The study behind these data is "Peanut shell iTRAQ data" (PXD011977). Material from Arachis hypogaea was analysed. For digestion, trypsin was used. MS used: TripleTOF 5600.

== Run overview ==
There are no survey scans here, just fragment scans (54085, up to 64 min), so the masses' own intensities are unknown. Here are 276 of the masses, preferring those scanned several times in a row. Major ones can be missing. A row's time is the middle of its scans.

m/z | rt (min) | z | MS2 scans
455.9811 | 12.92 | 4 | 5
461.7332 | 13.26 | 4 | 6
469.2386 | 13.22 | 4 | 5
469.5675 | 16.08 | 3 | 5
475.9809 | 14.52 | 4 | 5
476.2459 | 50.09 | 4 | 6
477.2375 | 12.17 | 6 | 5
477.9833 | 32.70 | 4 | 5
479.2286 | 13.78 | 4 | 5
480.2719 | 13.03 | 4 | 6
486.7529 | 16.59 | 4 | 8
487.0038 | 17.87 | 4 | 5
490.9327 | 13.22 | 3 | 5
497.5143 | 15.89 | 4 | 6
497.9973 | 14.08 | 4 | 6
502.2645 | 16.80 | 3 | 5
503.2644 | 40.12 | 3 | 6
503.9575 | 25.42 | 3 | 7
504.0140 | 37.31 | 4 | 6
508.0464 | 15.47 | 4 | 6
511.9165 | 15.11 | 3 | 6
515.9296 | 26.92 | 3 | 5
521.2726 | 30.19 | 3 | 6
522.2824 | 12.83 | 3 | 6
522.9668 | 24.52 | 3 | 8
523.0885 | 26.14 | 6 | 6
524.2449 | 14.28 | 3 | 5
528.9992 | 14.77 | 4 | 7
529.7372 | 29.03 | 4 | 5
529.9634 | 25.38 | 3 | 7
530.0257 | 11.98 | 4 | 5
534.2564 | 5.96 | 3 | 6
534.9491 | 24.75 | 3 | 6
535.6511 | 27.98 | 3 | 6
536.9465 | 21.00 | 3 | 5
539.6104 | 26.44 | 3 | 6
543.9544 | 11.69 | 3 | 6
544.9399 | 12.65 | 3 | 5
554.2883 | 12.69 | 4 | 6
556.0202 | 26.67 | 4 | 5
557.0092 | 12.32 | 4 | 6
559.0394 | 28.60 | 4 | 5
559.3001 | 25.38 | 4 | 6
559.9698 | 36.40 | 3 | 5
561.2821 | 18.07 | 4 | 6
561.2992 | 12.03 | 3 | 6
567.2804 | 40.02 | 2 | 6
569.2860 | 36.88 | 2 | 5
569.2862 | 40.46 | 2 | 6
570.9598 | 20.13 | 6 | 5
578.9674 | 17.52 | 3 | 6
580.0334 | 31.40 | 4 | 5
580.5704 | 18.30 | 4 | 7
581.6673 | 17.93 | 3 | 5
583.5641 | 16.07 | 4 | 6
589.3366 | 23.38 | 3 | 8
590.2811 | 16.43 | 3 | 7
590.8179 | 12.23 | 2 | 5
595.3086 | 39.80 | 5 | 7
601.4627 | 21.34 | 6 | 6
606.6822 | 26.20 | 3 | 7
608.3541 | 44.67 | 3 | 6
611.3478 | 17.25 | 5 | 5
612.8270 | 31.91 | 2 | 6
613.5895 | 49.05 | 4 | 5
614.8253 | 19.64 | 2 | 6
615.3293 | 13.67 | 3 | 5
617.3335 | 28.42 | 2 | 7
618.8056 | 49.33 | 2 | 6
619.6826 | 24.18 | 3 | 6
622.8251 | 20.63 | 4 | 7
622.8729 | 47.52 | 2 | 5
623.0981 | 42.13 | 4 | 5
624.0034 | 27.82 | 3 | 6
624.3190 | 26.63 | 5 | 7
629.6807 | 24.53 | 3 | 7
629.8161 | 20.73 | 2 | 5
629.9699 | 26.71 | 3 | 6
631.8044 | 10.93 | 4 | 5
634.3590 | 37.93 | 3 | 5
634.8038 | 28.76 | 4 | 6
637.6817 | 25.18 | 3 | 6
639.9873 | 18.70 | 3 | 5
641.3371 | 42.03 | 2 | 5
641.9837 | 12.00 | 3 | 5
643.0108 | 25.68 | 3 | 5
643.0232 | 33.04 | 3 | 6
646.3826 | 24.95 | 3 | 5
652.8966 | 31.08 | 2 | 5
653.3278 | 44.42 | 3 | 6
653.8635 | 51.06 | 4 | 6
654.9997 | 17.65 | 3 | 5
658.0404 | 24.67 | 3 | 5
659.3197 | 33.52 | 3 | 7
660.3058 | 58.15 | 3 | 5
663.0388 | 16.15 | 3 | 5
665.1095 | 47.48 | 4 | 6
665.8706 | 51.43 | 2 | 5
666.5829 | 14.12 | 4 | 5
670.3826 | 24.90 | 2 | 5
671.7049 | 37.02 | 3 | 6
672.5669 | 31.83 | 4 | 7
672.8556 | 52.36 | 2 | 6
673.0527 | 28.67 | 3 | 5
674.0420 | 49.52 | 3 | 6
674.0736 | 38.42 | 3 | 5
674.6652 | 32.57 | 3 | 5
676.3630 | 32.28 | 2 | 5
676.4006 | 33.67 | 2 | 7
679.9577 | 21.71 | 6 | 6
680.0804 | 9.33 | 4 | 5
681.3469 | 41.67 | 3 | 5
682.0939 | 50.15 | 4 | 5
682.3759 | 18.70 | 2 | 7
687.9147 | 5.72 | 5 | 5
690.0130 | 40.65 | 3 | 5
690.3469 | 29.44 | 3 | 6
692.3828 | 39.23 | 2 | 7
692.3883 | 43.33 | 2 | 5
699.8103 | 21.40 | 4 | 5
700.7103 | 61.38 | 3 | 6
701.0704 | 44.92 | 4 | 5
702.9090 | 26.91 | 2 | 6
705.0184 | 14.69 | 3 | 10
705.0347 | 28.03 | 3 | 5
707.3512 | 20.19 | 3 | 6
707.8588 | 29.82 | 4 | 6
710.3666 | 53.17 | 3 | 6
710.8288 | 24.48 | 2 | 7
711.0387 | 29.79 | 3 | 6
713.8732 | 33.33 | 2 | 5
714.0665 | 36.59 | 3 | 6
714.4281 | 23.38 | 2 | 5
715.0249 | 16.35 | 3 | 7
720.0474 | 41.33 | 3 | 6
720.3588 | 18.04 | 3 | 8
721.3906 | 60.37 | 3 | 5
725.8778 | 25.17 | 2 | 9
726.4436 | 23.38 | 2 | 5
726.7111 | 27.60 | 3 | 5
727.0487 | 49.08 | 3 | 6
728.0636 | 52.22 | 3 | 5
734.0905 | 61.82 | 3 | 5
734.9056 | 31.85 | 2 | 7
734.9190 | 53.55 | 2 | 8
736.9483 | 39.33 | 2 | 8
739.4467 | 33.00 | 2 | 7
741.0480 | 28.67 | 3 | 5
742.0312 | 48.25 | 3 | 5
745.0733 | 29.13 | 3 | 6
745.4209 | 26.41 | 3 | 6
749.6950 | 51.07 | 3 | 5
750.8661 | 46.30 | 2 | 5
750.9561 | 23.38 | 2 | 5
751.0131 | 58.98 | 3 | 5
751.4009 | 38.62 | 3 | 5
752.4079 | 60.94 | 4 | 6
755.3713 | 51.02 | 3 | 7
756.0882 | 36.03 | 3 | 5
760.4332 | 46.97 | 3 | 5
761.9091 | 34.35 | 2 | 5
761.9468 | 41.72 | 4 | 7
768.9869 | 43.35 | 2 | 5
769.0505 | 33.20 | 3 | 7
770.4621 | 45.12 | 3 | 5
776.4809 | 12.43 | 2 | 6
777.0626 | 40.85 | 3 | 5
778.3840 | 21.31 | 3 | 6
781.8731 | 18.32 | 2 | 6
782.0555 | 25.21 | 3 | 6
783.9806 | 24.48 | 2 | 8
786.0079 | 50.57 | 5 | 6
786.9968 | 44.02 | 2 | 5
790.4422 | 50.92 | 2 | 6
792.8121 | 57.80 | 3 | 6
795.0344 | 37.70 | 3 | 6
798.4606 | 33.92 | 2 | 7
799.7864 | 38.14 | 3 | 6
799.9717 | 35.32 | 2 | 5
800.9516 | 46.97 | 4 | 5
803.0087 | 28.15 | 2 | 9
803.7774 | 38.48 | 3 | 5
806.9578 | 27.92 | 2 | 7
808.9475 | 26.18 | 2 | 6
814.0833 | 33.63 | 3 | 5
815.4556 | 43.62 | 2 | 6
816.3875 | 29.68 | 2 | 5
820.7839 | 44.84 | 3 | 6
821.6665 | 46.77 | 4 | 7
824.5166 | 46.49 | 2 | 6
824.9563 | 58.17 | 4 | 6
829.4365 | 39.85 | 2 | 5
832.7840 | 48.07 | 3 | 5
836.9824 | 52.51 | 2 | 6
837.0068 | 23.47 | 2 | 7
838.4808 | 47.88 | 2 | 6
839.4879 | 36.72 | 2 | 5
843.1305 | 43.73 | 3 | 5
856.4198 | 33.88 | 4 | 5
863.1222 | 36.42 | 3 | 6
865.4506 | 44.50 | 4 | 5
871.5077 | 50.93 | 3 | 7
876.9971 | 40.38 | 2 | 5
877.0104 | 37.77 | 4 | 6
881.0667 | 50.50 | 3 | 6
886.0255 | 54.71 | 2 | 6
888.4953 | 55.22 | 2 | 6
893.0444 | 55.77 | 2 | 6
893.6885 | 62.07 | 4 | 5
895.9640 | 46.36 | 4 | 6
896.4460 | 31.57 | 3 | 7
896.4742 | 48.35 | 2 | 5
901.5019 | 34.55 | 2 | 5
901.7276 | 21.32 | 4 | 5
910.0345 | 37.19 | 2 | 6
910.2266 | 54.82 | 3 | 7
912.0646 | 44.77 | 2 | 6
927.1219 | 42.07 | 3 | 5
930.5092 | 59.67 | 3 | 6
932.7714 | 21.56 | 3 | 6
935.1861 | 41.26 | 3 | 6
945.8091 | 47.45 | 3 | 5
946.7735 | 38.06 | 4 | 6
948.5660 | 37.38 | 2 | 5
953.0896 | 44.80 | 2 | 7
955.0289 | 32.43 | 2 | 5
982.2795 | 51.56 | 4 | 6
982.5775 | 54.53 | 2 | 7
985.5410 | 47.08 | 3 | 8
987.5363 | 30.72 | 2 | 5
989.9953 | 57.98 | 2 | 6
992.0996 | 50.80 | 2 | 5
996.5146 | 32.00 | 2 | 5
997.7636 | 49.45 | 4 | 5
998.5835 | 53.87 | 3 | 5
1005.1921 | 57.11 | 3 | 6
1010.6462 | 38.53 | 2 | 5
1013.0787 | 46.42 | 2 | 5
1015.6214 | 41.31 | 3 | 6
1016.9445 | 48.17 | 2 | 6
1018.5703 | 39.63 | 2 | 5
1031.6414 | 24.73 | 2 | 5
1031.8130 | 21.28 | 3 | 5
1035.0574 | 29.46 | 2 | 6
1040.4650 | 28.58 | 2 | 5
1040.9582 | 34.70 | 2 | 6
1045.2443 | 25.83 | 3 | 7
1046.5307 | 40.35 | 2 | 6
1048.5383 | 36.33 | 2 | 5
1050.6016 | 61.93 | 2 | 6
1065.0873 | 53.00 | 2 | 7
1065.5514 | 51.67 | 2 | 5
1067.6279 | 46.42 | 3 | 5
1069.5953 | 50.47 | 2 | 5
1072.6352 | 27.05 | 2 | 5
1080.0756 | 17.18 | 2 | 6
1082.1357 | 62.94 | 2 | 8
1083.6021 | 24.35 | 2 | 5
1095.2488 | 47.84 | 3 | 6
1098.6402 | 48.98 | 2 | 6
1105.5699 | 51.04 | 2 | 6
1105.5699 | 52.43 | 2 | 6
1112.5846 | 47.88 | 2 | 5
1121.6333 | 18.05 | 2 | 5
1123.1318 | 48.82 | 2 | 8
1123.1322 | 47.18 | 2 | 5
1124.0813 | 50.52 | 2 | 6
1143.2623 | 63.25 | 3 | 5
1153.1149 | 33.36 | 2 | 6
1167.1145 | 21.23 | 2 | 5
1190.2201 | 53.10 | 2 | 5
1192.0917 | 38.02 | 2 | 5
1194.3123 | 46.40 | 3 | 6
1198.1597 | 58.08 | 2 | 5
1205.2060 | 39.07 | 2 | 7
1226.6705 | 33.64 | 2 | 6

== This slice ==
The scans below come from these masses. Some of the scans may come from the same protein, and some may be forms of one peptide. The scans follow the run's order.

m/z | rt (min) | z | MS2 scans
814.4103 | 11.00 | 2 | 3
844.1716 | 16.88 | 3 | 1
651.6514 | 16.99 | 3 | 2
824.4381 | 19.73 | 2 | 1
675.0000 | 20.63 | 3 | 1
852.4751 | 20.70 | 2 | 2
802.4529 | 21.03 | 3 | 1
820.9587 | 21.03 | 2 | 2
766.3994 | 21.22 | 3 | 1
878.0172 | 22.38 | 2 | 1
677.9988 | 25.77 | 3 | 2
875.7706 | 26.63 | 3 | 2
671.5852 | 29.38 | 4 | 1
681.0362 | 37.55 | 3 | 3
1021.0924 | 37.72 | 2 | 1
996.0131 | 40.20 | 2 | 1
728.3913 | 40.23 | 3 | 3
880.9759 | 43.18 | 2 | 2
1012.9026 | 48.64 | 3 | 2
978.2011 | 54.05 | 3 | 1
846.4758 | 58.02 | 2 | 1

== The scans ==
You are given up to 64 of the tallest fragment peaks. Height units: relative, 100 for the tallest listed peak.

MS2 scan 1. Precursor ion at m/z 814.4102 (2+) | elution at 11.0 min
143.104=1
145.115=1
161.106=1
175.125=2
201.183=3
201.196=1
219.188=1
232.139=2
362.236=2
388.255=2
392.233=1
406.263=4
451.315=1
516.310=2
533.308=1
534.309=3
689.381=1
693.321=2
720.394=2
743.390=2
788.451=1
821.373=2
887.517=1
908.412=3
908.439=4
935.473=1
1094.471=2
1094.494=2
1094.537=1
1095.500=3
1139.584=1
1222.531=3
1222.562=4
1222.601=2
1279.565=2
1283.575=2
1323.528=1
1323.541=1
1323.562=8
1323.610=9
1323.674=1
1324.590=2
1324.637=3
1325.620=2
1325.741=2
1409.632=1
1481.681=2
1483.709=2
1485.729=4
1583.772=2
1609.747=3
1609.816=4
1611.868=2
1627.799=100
Peak assignments: 232.14 (y2) | 406.26 (b1) | 516.31 (b2-H2O) | 533.31 (y5) | 534.31 (b2) | 693.32 (y6) | 720.39 (b3) | 821.37 (y7) | 908.41 (y8) | 935.47 (b5) | 1094.49 (y9) | 1095.50 (b6) | 1222.56 (y10) | 1283.58 (b8) | 1627.80 (precursor)
Best hit: (+304.21)-TQWSQC(+57.02)STIGR (prob. 90%)
From: Peptidase C1A propeptide domain-containing protein (Ahy_A06g027243, A0A445CN12)

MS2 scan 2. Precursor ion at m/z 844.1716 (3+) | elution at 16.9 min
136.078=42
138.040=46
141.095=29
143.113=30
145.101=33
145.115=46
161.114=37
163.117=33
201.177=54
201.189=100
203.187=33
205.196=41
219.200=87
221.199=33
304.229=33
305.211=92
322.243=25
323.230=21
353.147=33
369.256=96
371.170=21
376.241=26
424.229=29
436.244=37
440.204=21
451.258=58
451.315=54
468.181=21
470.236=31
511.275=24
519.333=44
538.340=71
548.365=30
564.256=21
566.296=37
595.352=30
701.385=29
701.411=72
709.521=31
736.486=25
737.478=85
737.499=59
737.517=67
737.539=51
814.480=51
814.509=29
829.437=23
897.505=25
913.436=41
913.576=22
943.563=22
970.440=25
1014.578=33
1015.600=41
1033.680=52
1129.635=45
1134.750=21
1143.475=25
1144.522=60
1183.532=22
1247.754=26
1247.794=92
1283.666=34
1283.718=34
Peak assignments: 136.08 (immonium Y) | 305.21 (tag ion) | 369.26 (b1(2+)) | 451.32 (y1) | 538.34 (y2) | 701.41 (y3) | 709.52 (a1) | 737.52 (b1) | 814.51 (y4) | 897.51 (y14(2+)) | 913.58 (y5) | 1129.64 (y7) | 1247.79 (b6) | 1283.72 (y9)
Best hit: (+304.21)-K(+304.21)PLSVNPGN(+0.98)TVLYSK(+304.21) (prob. 70%); (+304.21)-K(+304.21)PLSVNPGNTVLYSK(+304.21) selected as M+1 (prob. 5%); anything else (prob. 25%)
The extra dalton could be deamidation or an isotope peak.
From: 20 kDa chaperonin, chloroplastic (Ahy_A03g010753, A0A445DND4), if the peptide is right

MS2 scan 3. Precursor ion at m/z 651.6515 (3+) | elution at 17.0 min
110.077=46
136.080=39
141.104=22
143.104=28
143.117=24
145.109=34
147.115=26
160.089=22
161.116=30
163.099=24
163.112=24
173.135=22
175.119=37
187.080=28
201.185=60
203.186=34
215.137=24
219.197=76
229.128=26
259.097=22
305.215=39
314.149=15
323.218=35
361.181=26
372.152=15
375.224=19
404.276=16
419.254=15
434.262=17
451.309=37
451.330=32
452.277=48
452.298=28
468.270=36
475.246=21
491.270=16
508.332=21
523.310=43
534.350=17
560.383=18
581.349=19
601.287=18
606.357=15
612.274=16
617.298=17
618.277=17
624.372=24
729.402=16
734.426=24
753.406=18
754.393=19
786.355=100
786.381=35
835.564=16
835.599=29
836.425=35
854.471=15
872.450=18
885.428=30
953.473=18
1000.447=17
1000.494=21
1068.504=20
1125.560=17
Peak assignments: 175.12 (y1) | 361.18 (y3) | 452.28 (b1) | 523.31 (b2) | 606.36 (b3-H2O) | 618.28 (y5) | 624.37 (b3) | 753.41 (b4) | 786.38 (y7) | 854.47 (b5) | 885.43 (y8)
Best hit: (+304.21)-FATETVDVPAQEGER (prob. 99%)
From: Pentatricopeptide repeat-containing protein (Ahy_B03g064465, A0A444ZZM1)

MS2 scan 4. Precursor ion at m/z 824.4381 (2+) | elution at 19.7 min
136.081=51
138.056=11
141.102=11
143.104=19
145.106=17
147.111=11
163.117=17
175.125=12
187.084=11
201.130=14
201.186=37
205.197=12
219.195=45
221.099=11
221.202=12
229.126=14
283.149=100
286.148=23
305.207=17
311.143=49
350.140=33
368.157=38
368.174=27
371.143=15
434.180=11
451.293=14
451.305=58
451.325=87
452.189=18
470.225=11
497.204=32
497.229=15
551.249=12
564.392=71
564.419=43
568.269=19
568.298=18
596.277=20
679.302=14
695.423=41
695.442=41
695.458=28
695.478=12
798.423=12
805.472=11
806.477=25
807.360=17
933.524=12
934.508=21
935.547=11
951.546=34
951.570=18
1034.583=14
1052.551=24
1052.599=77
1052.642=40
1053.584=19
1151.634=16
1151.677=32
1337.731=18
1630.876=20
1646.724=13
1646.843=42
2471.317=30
Peak assignments: 283.15 (a2) | 311.14 (b2) | 368.16 (b3) | 451.33 (y1) | 497.20 (b4) | 564.39 (y2) | 596.28 (b5) | 679.30 (b6-H2O) | 695.44 (y3) | 806.48 (y4-NH3) | 807.36 (b7-H2O) | 951.57 (y5) | 1034.58 (y6-H2O) | 1052.60 (y6) | 1151.68 (y7) | 1337.73 (y9)
Best hit: FYGEVTQQMLK(+304.21) (prob. 99%)
From: Phosphoribulokinase (Ahy_Scaffold1g107368, A0A444WVJ5)

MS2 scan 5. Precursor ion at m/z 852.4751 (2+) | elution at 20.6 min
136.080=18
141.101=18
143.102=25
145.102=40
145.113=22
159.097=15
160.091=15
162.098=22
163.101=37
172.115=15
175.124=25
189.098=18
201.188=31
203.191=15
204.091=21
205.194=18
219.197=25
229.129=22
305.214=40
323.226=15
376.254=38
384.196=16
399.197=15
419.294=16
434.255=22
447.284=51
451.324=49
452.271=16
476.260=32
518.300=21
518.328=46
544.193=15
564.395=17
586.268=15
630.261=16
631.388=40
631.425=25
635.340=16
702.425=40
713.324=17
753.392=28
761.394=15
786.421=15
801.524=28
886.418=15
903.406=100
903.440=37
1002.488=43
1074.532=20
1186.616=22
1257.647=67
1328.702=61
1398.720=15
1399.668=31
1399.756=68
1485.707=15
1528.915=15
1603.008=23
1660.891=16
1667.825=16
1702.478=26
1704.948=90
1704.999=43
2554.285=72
Peak assignments: 305.21 (tag ion) | 376.25 (b1) | 419.29 (a2) | 447.28 (b2) | 476.26 (y4) | 518.33 (b3) | 801.52 (b6) | 886.42 (y8-NH3) | 903.44 (y8) | 1002.49 (y9) | 1186.62 (y11) | 1257.65 (y12) | 1328.70 (y13)
Best hit: (+304.21)-AAALAVPTNDMAVR (prob. 90%)
From: Pre-mRNA processing factor 4 (PRP4)-like domain-containing protein (Ahy_A06g026835, A0A445CLW3)

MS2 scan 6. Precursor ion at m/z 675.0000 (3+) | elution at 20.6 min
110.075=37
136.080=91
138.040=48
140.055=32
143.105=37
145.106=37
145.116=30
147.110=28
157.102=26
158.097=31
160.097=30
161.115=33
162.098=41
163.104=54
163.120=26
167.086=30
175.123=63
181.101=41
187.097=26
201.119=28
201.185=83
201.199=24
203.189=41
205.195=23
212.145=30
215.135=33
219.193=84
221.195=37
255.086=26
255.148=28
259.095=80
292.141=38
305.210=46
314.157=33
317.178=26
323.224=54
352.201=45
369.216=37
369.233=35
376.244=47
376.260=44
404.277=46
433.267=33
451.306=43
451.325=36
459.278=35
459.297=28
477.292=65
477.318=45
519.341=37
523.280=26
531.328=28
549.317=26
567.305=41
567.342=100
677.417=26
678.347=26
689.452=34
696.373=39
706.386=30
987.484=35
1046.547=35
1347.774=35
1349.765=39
Peak assignments: 255.15 (y2-NH3) | 305.21 (tag ion) | 352.20 (y3-NH3) | 376.24 (b1) | 459.28 (b2-H2O) | 477.29 (b2) | 549.32 (y5-H2O) | 678.35 (y6-H2O) | 696.37 (y6) | 987.48 (y8)
Best hit: (+304.21)-ATPMPSFYQEPTPPR (prob. 90%)
From: L-ascorbate peroxidase (Ahy_A08g040890, A0A445C0Z0)

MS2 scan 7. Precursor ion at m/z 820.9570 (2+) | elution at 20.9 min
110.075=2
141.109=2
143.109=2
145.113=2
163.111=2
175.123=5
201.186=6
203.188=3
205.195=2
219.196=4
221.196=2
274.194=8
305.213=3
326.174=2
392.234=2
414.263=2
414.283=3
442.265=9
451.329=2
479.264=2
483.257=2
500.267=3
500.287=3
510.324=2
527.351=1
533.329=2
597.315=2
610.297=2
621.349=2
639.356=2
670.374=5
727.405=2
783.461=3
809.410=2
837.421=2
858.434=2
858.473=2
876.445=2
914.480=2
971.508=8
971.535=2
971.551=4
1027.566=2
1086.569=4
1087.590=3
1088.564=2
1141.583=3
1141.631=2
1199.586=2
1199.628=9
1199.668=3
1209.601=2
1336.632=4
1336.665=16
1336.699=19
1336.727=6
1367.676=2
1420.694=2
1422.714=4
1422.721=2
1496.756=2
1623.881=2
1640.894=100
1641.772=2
Peak assignments: 305.21 (tag ion) | 414.28 (a1) | 442.27 (b1) | 483.26 (y4-NH3) | 500.29 (y4) | 527.35 (a2) | 670.37 (b3) | 727.41 (y6) | 783.46 (b4) | 858.43 (y7) | 971.54 (y8) | 1027.57 (b6) | 1086.57 (y9) | 1141.63 (b7) | 1199.63 (y10) | 1640.89 (precursor)
Best hit: (+304.21)-HLDLMLNPEVR (prob. 99%)
From: Lysine--tRNA ligase (Ahy_A01g001534, A0A445ENV4)

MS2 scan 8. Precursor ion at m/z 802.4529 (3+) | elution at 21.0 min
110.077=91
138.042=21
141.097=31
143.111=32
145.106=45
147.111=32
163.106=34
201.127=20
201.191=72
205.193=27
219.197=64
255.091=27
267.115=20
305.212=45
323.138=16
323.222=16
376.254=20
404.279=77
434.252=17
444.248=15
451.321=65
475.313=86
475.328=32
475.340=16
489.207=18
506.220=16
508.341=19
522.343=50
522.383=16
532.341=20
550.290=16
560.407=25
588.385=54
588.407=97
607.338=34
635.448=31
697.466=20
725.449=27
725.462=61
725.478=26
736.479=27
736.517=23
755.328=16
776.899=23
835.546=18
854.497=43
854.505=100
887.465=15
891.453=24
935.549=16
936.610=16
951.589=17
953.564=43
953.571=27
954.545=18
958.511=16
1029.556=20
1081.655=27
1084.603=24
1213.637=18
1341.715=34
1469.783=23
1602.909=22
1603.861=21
Peak assignments: 305.21 (tag ion) | 404.28 (b1) | 451.32 (y1) | 475.31 (b2) | 560.41 (a3) | 588.41 (b3) | 607.34 (b8(2+)) | 635.45 (y3) | 697.47 (a4) | 725.46 (b4) | 736.48 (y4) | 776.90 (b11-H2O(2+)) | 835.55 (y5) | 854.51 (b5) | 935.55 (b6-H2O) | 936.61 (y6) | 953.57 (b6) | 1084.60 (b7) | 1213.64 (b8) | 1341.72 (b9) | 1469.78 (b10)
Best hit: (+304.21)-VAIHEVMEQQTVTIAK(+304.21) (prob. 99%)
From: DNA replication licensing factor MCM3 (Ahy_A03g010419, A0A445DM54)

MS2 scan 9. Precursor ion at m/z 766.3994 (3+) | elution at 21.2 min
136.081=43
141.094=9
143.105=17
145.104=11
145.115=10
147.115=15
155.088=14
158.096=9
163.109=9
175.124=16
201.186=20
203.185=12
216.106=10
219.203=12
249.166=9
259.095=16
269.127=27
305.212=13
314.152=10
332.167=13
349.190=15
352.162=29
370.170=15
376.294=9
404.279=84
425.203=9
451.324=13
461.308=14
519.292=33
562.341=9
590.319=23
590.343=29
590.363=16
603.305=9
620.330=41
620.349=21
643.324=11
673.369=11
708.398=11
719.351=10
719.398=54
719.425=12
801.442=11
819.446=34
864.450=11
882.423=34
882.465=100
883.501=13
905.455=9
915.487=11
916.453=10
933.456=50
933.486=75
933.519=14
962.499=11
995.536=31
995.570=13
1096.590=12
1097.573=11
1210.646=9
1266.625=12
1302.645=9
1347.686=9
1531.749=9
Peak assignments: 305.21 (tag ion) | 370.17 (int(PGNT)) | 404.28 (b1) | 461.31 (b2) | 519.29 (y5) | 562.34 (a3) | 590.34 (b3) | 603.31 (y6-NH3) | 620.33 (y6) | 673.37 (b4-H2O) | 719.40 (y7) | 801.44 (b5-H2O) | 819.45 (b5) | 864.45 (y8-H2O) | 882.47 (y8) | 915.49 (b6-H2O) | 916.45 (b6-NH3) | 933.49 (b6) | 995.54 (y9) | 1096.59 (y10) | 1210.65 (y11) | 1302.65 (b10) | 1347.69 (y13-NH3)
Best hit: (+304.21)-VGETQNPGNTLYVTGLSSR (prob. 99%)
From: RRM domain-containing protein (Ahy_Scaffold1g107168, A0A444WUP1)

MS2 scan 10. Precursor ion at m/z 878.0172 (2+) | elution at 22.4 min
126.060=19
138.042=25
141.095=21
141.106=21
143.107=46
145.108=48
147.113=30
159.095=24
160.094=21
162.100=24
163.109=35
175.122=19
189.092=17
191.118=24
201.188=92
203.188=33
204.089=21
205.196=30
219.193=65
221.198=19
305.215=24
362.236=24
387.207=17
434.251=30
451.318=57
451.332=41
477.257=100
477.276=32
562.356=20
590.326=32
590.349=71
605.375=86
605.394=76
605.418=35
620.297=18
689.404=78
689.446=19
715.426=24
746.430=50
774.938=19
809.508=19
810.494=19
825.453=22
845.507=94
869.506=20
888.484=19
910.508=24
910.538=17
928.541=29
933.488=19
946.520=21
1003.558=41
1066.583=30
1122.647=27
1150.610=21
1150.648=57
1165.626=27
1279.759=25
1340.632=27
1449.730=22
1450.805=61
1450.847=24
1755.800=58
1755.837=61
Peak assignments: 305.22 (tag ion) | 362.24 (b1) | 451.32 (y1) | 477.26 (b2) | 562.36 (a3) | 590.35 (b3) | 605.39 (y3) | 689.40 (b4) | 746.43 (b5) | 845.51 (b6) | 869.51 (precursor-NH3(2+)) | 910.54 (y6) | 928.54 (b7-H2O) | 1003.56 (b8) | 1122.65 (a9) | 1150.65 (b9)
Best hit: (+304.21)-GDIVGVTGFPGK(+304.21) (prob. 99%)
From: Lysine--tRNA ligase (Ahy_A01g001534, A0A445ENV4)

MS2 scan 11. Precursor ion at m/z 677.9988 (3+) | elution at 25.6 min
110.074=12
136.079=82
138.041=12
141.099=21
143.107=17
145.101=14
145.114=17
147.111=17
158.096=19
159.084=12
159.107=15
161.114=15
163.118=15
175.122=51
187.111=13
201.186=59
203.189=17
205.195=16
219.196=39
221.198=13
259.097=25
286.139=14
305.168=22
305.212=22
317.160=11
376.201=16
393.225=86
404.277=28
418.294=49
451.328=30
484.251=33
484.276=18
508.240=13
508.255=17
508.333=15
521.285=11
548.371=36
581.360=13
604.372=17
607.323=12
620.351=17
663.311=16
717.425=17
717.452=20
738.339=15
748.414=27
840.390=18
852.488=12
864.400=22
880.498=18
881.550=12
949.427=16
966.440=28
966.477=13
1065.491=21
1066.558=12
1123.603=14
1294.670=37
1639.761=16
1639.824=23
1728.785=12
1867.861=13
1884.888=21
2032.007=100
Peak assignments: 158.10 (y1-NH3) | 175.12 (y1) | 286.14 (int(VDA)) | 305.21 (tag ion) | 376.20 (y3-NH3) | 393.23 (y3) | 418.29 (b1) | 508.26 (y4) | 581.36 (b2) | 607.32 (y5) | 852.49 (b4) | 949.43 (y9-NH3) | 966.44 (y9) | 1123.60 (b7) | 1294.67 (b9) | 1639.82 (b12)
Best hit: (+304.21)-LYRDDVGGNMVDAFR (prob. 99%)
From: MHD domain-containing protein (Ahy_A01g003191, A0A445ESM4)

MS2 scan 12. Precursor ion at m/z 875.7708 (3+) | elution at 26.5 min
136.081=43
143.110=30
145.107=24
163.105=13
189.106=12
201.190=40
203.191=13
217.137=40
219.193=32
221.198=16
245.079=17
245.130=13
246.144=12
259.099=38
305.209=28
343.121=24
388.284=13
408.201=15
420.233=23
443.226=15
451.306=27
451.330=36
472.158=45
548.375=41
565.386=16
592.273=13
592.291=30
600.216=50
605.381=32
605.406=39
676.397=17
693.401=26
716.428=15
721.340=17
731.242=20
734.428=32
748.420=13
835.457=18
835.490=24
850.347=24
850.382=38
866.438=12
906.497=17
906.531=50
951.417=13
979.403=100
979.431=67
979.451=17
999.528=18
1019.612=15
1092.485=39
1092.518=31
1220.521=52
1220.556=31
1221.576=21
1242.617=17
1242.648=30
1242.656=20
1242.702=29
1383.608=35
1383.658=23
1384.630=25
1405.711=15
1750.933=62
Peak assignments: 305.21 (tag ion) | 420.23 (b1) | 451.31 (y1) | 548.38 (y2) | 592.29 (b3) | 605.38 (y3) | 716.43 (y4-H2O) | 721.34 (b4) | 734.43 (y4) | 835.49 (y5) | 850.38 (b5) | 951.42 (a6) | 979.40 (b6) | 1092.49 (b7) | 1220.56 (b8) | 1242.66 (y8) | 1383.61 (b9) | 1405.71 (y9)
Best hit: (+304.21)-DGDEEEIQYPFYTEGPK(+304.21) (prob. 99%)
From: Pre-mRNA processing factor 4 (PRP4)-like domain-containing protein (Ahy_A06g026835, A0A445CLW3)

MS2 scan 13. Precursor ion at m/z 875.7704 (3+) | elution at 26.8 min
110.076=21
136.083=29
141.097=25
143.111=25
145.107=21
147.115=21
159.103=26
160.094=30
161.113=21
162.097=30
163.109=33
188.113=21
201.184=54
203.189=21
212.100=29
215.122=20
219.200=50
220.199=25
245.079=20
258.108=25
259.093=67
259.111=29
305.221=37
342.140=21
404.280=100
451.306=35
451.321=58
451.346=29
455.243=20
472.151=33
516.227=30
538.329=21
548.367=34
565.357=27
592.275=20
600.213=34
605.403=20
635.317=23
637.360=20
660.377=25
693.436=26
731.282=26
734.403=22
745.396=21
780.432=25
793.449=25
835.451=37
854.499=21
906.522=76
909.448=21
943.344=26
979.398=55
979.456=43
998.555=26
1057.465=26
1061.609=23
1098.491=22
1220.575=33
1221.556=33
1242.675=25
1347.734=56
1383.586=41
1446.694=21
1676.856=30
The same precursor as scan 12 and at about the same time. Shared peaks include that scan's b6, b8, y2 and y8.
Peak assignments: 451.32 (y1) | 548.37 (y2) | 605.40 (y3) | 979.40 (b6) | 998.56 (y6) | 1220.58 (b8) | 1242.68 (y8)
Best hit: (+304.21)-DGDEEEIQYPFYTEGPK(+304.21) (prob. 90%)
From: Pre-mRNA processing factor 4 (PRP4)-like domain-containing protein (Ahy_A06g026835, A0A445CLW3)

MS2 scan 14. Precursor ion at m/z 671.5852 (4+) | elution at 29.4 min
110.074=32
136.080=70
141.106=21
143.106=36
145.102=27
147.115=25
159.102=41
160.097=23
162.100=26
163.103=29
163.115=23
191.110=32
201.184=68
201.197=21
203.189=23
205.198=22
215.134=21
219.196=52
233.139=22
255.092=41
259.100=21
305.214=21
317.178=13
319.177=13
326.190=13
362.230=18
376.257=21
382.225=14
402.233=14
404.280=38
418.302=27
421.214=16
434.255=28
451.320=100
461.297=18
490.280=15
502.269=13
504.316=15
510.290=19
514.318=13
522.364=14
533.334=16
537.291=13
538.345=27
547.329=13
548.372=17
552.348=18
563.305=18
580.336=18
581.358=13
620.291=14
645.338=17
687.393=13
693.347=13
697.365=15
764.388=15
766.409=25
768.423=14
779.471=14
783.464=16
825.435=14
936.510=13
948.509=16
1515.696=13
Peak assignments: none made
Best hit: unidentified

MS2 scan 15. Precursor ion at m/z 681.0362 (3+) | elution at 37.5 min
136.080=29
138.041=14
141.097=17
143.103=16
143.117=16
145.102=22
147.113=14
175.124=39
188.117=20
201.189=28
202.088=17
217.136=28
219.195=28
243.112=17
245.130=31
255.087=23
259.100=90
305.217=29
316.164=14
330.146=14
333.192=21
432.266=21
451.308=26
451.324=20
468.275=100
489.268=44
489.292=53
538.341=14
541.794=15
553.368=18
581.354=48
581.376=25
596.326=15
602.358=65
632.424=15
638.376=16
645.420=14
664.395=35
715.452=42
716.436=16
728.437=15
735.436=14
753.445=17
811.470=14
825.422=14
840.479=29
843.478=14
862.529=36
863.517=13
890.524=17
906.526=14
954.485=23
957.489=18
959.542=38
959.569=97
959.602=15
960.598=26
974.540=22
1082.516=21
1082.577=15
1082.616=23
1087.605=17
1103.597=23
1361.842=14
Peak assignments: 316.16 (y3-NH3) | 333.19 (y3) | 468.28 (b1) | 489.27 (y5) | 553.37 (a2) | 581.35 (b2) | 602.36 (y6) | 664.40 (b3-H2O) | 715.45 (y7) | 735.44 (b4-H2O) | 753.45 (b4) | 840.48 (b5) | 862.53 (y8) | 959.57 (y9) | 1082.58 (b7) | 1087.61 (y10)
Best hit: (+304.21)-YLTASNQPFLLGVTGR (prob. 99%)
From: Uncharacterized protein (Ahy_B03g062656, A0A444ZUV5)

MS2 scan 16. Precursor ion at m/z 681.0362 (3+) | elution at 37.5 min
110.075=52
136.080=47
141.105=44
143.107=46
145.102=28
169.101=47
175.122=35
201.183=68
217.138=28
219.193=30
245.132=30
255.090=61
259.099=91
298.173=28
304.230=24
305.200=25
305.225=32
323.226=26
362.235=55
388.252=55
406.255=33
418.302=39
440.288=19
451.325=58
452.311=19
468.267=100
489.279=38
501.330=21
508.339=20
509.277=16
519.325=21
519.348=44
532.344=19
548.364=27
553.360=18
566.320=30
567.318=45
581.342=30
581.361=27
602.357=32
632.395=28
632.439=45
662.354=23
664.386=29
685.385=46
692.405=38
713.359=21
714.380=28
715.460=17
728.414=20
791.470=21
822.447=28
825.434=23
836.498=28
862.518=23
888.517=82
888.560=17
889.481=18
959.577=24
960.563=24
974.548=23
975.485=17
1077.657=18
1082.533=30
Same precursor as scan 15 and at about the same time. The peaks in common include that scan's b1, b2, y5, y6, y7, y8 and y9.
Peak assignments: 175.12 (y1) | 440.29 (a1) | 468.27 (b1) | 489.28 (y5) | 553.36 (a2) | 581.36 (b2) | 602.36 (y6) | 664.39 (b3-H2O) | 715.46 (y7) | 862.52 (y8) | 959.58 (y9)
Best hit: (+304.21)-YLTASNQPFLLGVTGR (prob. 99%)
From: Uncharacterized protein (Ahy_B03g062656, A0A444ZUV5)

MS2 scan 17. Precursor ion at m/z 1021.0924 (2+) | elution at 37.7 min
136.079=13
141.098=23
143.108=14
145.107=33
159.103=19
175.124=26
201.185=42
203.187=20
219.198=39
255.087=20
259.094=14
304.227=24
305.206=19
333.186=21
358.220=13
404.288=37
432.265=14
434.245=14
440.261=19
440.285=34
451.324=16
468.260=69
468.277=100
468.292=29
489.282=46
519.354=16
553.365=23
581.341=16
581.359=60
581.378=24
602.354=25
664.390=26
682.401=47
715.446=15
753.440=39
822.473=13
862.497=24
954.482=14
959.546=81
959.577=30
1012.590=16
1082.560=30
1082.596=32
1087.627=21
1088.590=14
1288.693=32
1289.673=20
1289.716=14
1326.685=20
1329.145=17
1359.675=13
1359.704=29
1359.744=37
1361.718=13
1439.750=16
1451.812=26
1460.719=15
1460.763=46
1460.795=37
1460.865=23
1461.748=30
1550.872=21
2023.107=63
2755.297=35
The same neutral mass as scan 15, at another charge and at about the same time. The peaks in common include scan 15's b2, b4, b7, y3, y6, y7, y9 and y10.
Peak assignments: 333.19 (y3) | 440.29 (a1) | 468.28 (b1) | 489.28 (y5) | 553.37 (a2) | 581.36 (b2) | 602.35 (y6) | 664.39 (b3-H2O) | 682.40 (b3) | 715.45 (y7) | 753.44 (b4) | 822.47 (b5-H2O) | 862.50 (y8) | 959.58 (y9) | 1082.60 (b7) | 1087.63 (y10) | 1288.69 (y12) | 1326.69 (b9) | 1359.74 (y13) | 1460.80 (y14)
Best hit: (+304.21)-YLTASNQPFLLGVTGR (prob. 99%)
From: Uncharacterized protein (Ahy_B03g062656, A0A444ZUV5)

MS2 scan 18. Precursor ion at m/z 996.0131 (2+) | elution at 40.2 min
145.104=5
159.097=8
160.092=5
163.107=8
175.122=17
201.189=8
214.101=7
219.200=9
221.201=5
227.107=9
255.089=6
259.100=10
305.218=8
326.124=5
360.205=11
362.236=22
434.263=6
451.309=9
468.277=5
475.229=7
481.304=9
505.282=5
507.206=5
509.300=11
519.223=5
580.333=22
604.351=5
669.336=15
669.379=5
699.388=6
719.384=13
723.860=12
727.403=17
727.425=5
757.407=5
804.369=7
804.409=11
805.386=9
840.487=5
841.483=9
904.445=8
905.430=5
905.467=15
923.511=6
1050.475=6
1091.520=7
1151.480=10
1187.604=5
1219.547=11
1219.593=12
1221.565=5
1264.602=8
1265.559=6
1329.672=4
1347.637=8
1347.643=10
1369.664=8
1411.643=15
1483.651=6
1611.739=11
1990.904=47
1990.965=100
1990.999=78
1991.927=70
Peak assignments: 175.12 (y1) | 360.21 (y3) | 362.24 (b1) | 475.23 (y4) | 481.30 (a2) | 509.30 (b2) | 580.33 (b3) | 727.40 (b4) | 804.37 (y7) | 840.49 (b5) | 923.51 (b6-H2O) | 1151.48 (y10) | 1187.60 (b8) | 1264.60 (y11) | 1411.64 (y12) | 1611.74 (y14-H2O) | 1990.97 (precursor)
Best hit: (+304.21)-GFAFITMDTVEDANR (prob. 99%)
From: RRM domain-containing protein (Ahy_Scaffold1g107168, A0A444WUP1)

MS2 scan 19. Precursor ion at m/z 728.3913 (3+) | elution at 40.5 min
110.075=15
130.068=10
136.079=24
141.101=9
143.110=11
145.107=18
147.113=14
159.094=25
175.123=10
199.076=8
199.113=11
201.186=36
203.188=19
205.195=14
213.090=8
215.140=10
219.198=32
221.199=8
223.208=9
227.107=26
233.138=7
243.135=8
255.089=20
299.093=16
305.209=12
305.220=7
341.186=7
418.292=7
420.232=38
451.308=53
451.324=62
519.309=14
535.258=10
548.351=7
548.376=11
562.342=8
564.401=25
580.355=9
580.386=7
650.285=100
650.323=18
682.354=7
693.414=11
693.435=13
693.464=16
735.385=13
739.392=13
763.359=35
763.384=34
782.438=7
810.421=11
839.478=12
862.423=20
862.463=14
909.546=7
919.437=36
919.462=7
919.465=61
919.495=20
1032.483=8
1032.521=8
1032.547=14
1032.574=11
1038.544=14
Peak assignments: 305.21 (tag ion) | 420.23 (b1) | 451.32 (y1) | 535.26 (b2) | 564.40 (y2) | 650.29 (b3) | 693.44 (y3) | 763.38 (b4) | 862.46 (b5) | 919.47 (b6) | 1032.55 (b7) | 1038.54 (y6)
Best hit: (+304.21)-DDDIVGILETDEIK(+304.21) (prob. 99%)
From: a variant or close relative of 20 kDa chaperonin, chloroplastic (Ahy_A03g010753, A0A445DND4)

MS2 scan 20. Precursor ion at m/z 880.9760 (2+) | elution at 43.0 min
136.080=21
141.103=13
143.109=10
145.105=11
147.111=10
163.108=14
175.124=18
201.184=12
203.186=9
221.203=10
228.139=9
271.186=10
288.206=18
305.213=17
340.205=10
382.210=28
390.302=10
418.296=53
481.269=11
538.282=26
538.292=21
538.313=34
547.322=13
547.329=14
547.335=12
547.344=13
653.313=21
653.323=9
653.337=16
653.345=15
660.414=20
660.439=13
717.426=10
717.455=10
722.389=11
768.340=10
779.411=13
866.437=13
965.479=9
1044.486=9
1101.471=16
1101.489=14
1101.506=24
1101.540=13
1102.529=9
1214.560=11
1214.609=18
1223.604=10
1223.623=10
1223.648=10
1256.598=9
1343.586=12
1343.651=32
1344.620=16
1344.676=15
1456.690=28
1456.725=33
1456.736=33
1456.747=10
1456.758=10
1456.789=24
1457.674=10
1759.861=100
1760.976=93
Peak assignments: 305.21 (tag ion) | 390.30 (a1) | 418.30 (b1) | 538.29 (y4) | 547.34 (b2) | 653.32 (y5) | 660.41 (b3) | 717.46 (b4) | 768.34 (y6) | 1044.49 (y8) | 1101.51 (y9) | 1214.61 (y10) | 1223.65 (b8) | 1343.65 (y11)
Best hit: (+304.21)-LEIGYIDDYLSR (prob. 99%)
From: Protein SIEVE ELEMENT OCCLUSION B (Ahy_B09g097958, A0A444XQ91)

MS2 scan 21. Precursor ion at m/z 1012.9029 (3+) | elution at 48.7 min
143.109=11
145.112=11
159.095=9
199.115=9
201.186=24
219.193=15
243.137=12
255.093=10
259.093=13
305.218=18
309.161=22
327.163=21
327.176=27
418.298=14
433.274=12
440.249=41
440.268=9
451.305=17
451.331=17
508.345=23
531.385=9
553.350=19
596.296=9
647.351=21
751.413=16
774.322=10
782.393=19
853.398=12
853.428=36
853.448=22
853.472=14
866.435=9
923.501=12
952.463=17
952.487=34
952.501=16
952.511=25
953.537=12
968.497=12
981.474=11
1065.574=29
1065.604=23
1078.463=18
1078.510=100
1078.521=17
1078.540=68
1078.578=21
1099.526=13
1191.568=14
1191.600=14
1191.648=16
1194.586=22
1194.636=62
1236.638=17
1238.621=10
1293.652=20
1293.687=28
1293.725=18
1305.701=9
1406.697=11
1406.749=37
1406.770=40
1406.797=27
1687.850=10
Peak assignments: 327.16 (int(PTQ)) | 433.27 (b1) | 440.25 (int(LPTQ)) | 508.35 (y2) | 596.30 (y8(2+)) | 751.41 (y4) | 782.39 (b4) | 853.43 (b5) | 866.44 (y5) | 952.50 (b6) | 981.47 (y6) | 1065.57 (b7) | 1078.54 (y7) | 1191.60 (y8) | 1194.64 (b8) | 1293.69 (b9) | 1406.77 (b10)
Best hit: (+304.21)-QYADAVIEVLPTQLIPDDNEGK(+304.21) (prob. 99%)
From: Phosphoribulokinase (Ahy_Scaffold1g107368, A0A444WVJ5)

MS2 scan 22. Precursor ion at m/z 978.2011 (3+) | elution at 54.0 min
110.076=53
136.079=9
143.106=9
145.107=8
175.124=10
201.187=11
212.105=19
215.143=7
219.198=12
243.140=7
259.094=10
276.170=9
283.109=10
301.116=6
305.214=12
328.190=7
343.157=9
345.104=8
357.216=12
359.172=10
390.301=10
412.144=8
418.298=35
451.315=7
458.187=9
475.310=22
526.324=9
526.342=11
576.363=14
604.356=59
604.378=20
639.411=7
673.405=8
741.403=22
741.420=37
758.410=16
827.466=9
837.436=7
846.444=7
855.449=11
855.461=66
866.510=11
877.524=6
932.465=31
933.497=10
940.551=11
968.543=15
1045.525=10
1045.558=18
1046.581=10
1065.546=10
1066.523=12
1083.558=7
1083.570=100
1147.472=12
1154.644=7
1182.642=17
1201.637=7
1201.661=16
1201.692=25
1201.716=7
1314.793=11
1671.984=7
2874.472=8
Peak assignments: 301.12 (int(EGN)) | 305.21 (tag ion) | 390.30 (a1) | 418.30 (b1) | 576.36 (a3) | 604.36 (b3) | 741.40 (b11(2+)) | 741.42 (b4) | 827.47 (a5) | 855.46 (b5) | 940.55 (a6) | 968.54 (b6) | 1065.55 (b7-H2O) | 1083.57 (b7) | 1154.64 (a8) | 1182.64 (b8)
Best hit: (+304.21)-LGEHNIDVLEGNEQFINAAK(+304.21)I (prob. 90%)
From: Trypsin (P00761, Sus scrofa), a common contaminant

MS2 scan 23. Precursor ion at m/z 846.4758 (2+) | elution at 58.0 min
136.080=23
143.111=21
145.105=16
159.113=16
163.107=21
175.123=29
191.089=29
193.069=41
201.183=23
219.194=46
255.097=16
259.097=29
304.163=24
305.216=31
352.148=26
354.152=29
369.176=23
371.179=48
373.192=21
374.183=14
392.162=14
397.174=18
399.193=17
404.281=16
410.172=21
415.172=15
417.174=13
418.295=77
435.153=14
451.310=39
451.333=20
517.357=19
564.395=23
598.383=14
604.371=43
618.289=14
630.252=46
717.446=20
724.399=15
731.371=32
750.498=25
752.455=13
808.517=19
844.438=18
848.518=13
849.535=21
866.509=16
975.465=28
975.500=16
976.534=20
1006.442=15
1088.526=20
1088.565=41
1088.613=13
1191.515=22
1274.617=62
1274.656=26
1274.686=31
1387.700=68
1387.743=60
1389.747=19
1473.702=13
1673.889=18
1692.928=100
Peak assignments: 304.16 (y2) | 418.30 (b1) | 604.37 (b2) | 717.45 (b3) | 731.37 (y6) | 844.44 (y7) | 975.50 (y8) | 1088.57 (y9) | 1274.66 (y10)
Best hit: (+304.21)-LWLMLGQLEER (prob. 99%)
From: Ubiquitin-like domain-containing protein (Ahy_A03g011105, A0A445DPL4)

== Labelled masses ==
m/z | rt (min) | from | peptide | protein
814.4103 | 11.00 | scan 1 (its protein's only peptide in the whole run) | (+304.21)-TQWSQC(+57.02)STIGR | Peptidase C1A propeptide domain-containing protein (A0A445CN12) (rests on one peptide)
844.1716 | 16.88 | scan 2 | (+304.21)-K(+304.21)PLSVNPGN(+0.98)TVLYSK(+304.21) (uncertain) | 20 kDa chaperonin, chloroplastic (A0A445DND4), if the peptide is right
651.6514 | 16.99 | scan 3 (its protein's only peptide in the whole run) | (+304.21)-FATETVDVPAQEGER | Pentatricopeptide repeat-containing protein (A0A444ZZM1) (rests on one peptide)
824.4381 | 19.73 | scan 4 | FYGEVTQQMLK(+304.21) | Phosphoribulokinase (A0A444WVJ5)
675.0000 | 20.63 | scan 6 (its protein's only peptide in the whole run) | (+304.21)-ATPMPSFYQEPTPPR | L-ascorbate peroxidase (A0A445C0Z0) (rests on one peptide)
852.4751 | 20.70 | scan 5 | (+304.21)-AAALAVPTNDMAVR | Pre-mRNA processing factor 4 (PRP4)-like domain-containing protein (A0A445CLW3)
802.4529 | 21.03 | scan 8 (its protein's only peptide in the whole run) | (+304.21)-VAIHEVMEQQTVTIAK(+304.21) | DNA replication licensing factor MCM3 (A0A445DM54) (rests on one peptide)
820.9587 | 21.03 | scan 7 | (+304.21)-HLDLMLNPEVR | Lysine--tRNA ligase (A0A445ENV4)
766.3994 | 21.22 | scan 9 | (+304.21)-VGETQNPGNTLYVTGLSSR | RRM domain-containing protein (A0A444WUP1)
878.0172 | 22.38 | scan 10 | (+304.21)-GDIVGVTGFPGK(+304.21) | Lysine--tRNA ligase (A0A445ENV4)
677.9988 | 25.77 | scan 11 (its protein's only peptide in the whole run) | (+304.21)-LYRDDVGGNMVDAFR | MHD domain-containing protein (A0A445ESM4) (rests on one peptide)
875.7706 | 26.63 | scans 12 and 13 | (+304.21)-DGDEEEIQYPFYTEGPK(+304.21) | Pre-mRNA processing factor 4 (PRP4)-like domain-containing protein (A0A445CLW3)
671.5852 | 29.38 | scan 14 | unknown | -
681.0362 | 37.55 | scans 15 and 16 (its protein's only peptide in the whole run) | (+304.21)-YLTASNQPFLLGVTGR | Uncharacterized protein (A0A444ZUV5) (rests on one peptide)
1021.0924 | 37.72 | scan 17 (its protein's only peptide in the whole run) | (+304.21)-YLTASNQPFLLGVTGR | Uncharacterized protein (A0A444ZUV5) (rests on one peptide)
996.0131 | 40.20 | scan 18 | (+304.21)-GFAFITMDTVEDANR | RRM domain-containing protein (A0A444WUP1)
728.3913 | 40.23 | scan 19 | (+304.21)-DDDIVGILETDEIK(+304.21) | a variant or close relative of 20 kDa chaperonin, chloroplastic (A0A445DND4)
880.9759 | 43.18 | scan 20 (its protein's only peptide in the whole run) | (+304.21)-LEIGYIDDYLSR | Protein SIEVE ELEMENT OCCLUSION B (A0A444XQ91) (rests on one peptide)
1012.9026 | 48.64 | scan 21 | (+304.21)-QYADAVIEVLPTQLIPDDNEGK(+304.21) | Phosphoribulokinase (A0A444WVJ5)
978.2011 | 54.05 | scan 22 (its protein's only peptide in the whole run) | (+304.21)-LGEHNIDVLEGNEQFINAAK(+304.21)I | Trypsin (P00761) of Sus scrofa, a contaminant (rests on one peptide)
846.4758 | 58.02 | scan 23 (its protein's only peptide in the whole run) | (+304.21)-LWLMLGQLEER | Ubiquitin-like domain-containing protein (A0A445DPL4) (rests on one peptide)

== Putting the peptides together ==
- Scans 4 and 21: 2 peptides of Phosphoribulokinase (Ahy_Scaffold1g107368, A0A444WVJ5). These scans cover residues 251-272 and 358-368 of its 411 residues.
- Scans 5, 12 and 13: 2 peptides of Pre-mRNA processing factor 4 (PRP4)-like domain-containing protein (Ahy_A06g026835, A0A445CLW3). These scans cover residues 149-162 and 218-234 of its 585 residues.
- Scans 7 and 10: 2 peptides of Lysine--tRNA ligase (Ahy_A01g001534, A0A445ENV4). These scans cover residues 210-221 and 287-297 of its 632 residues.
- Scans 9 and 18: 2 peptides of RRM domain-containing protein (Ahy_Scaffold1g107168, A0A444WUP1). These scans cover residues 64-82 and 114-128 of its 940 residues.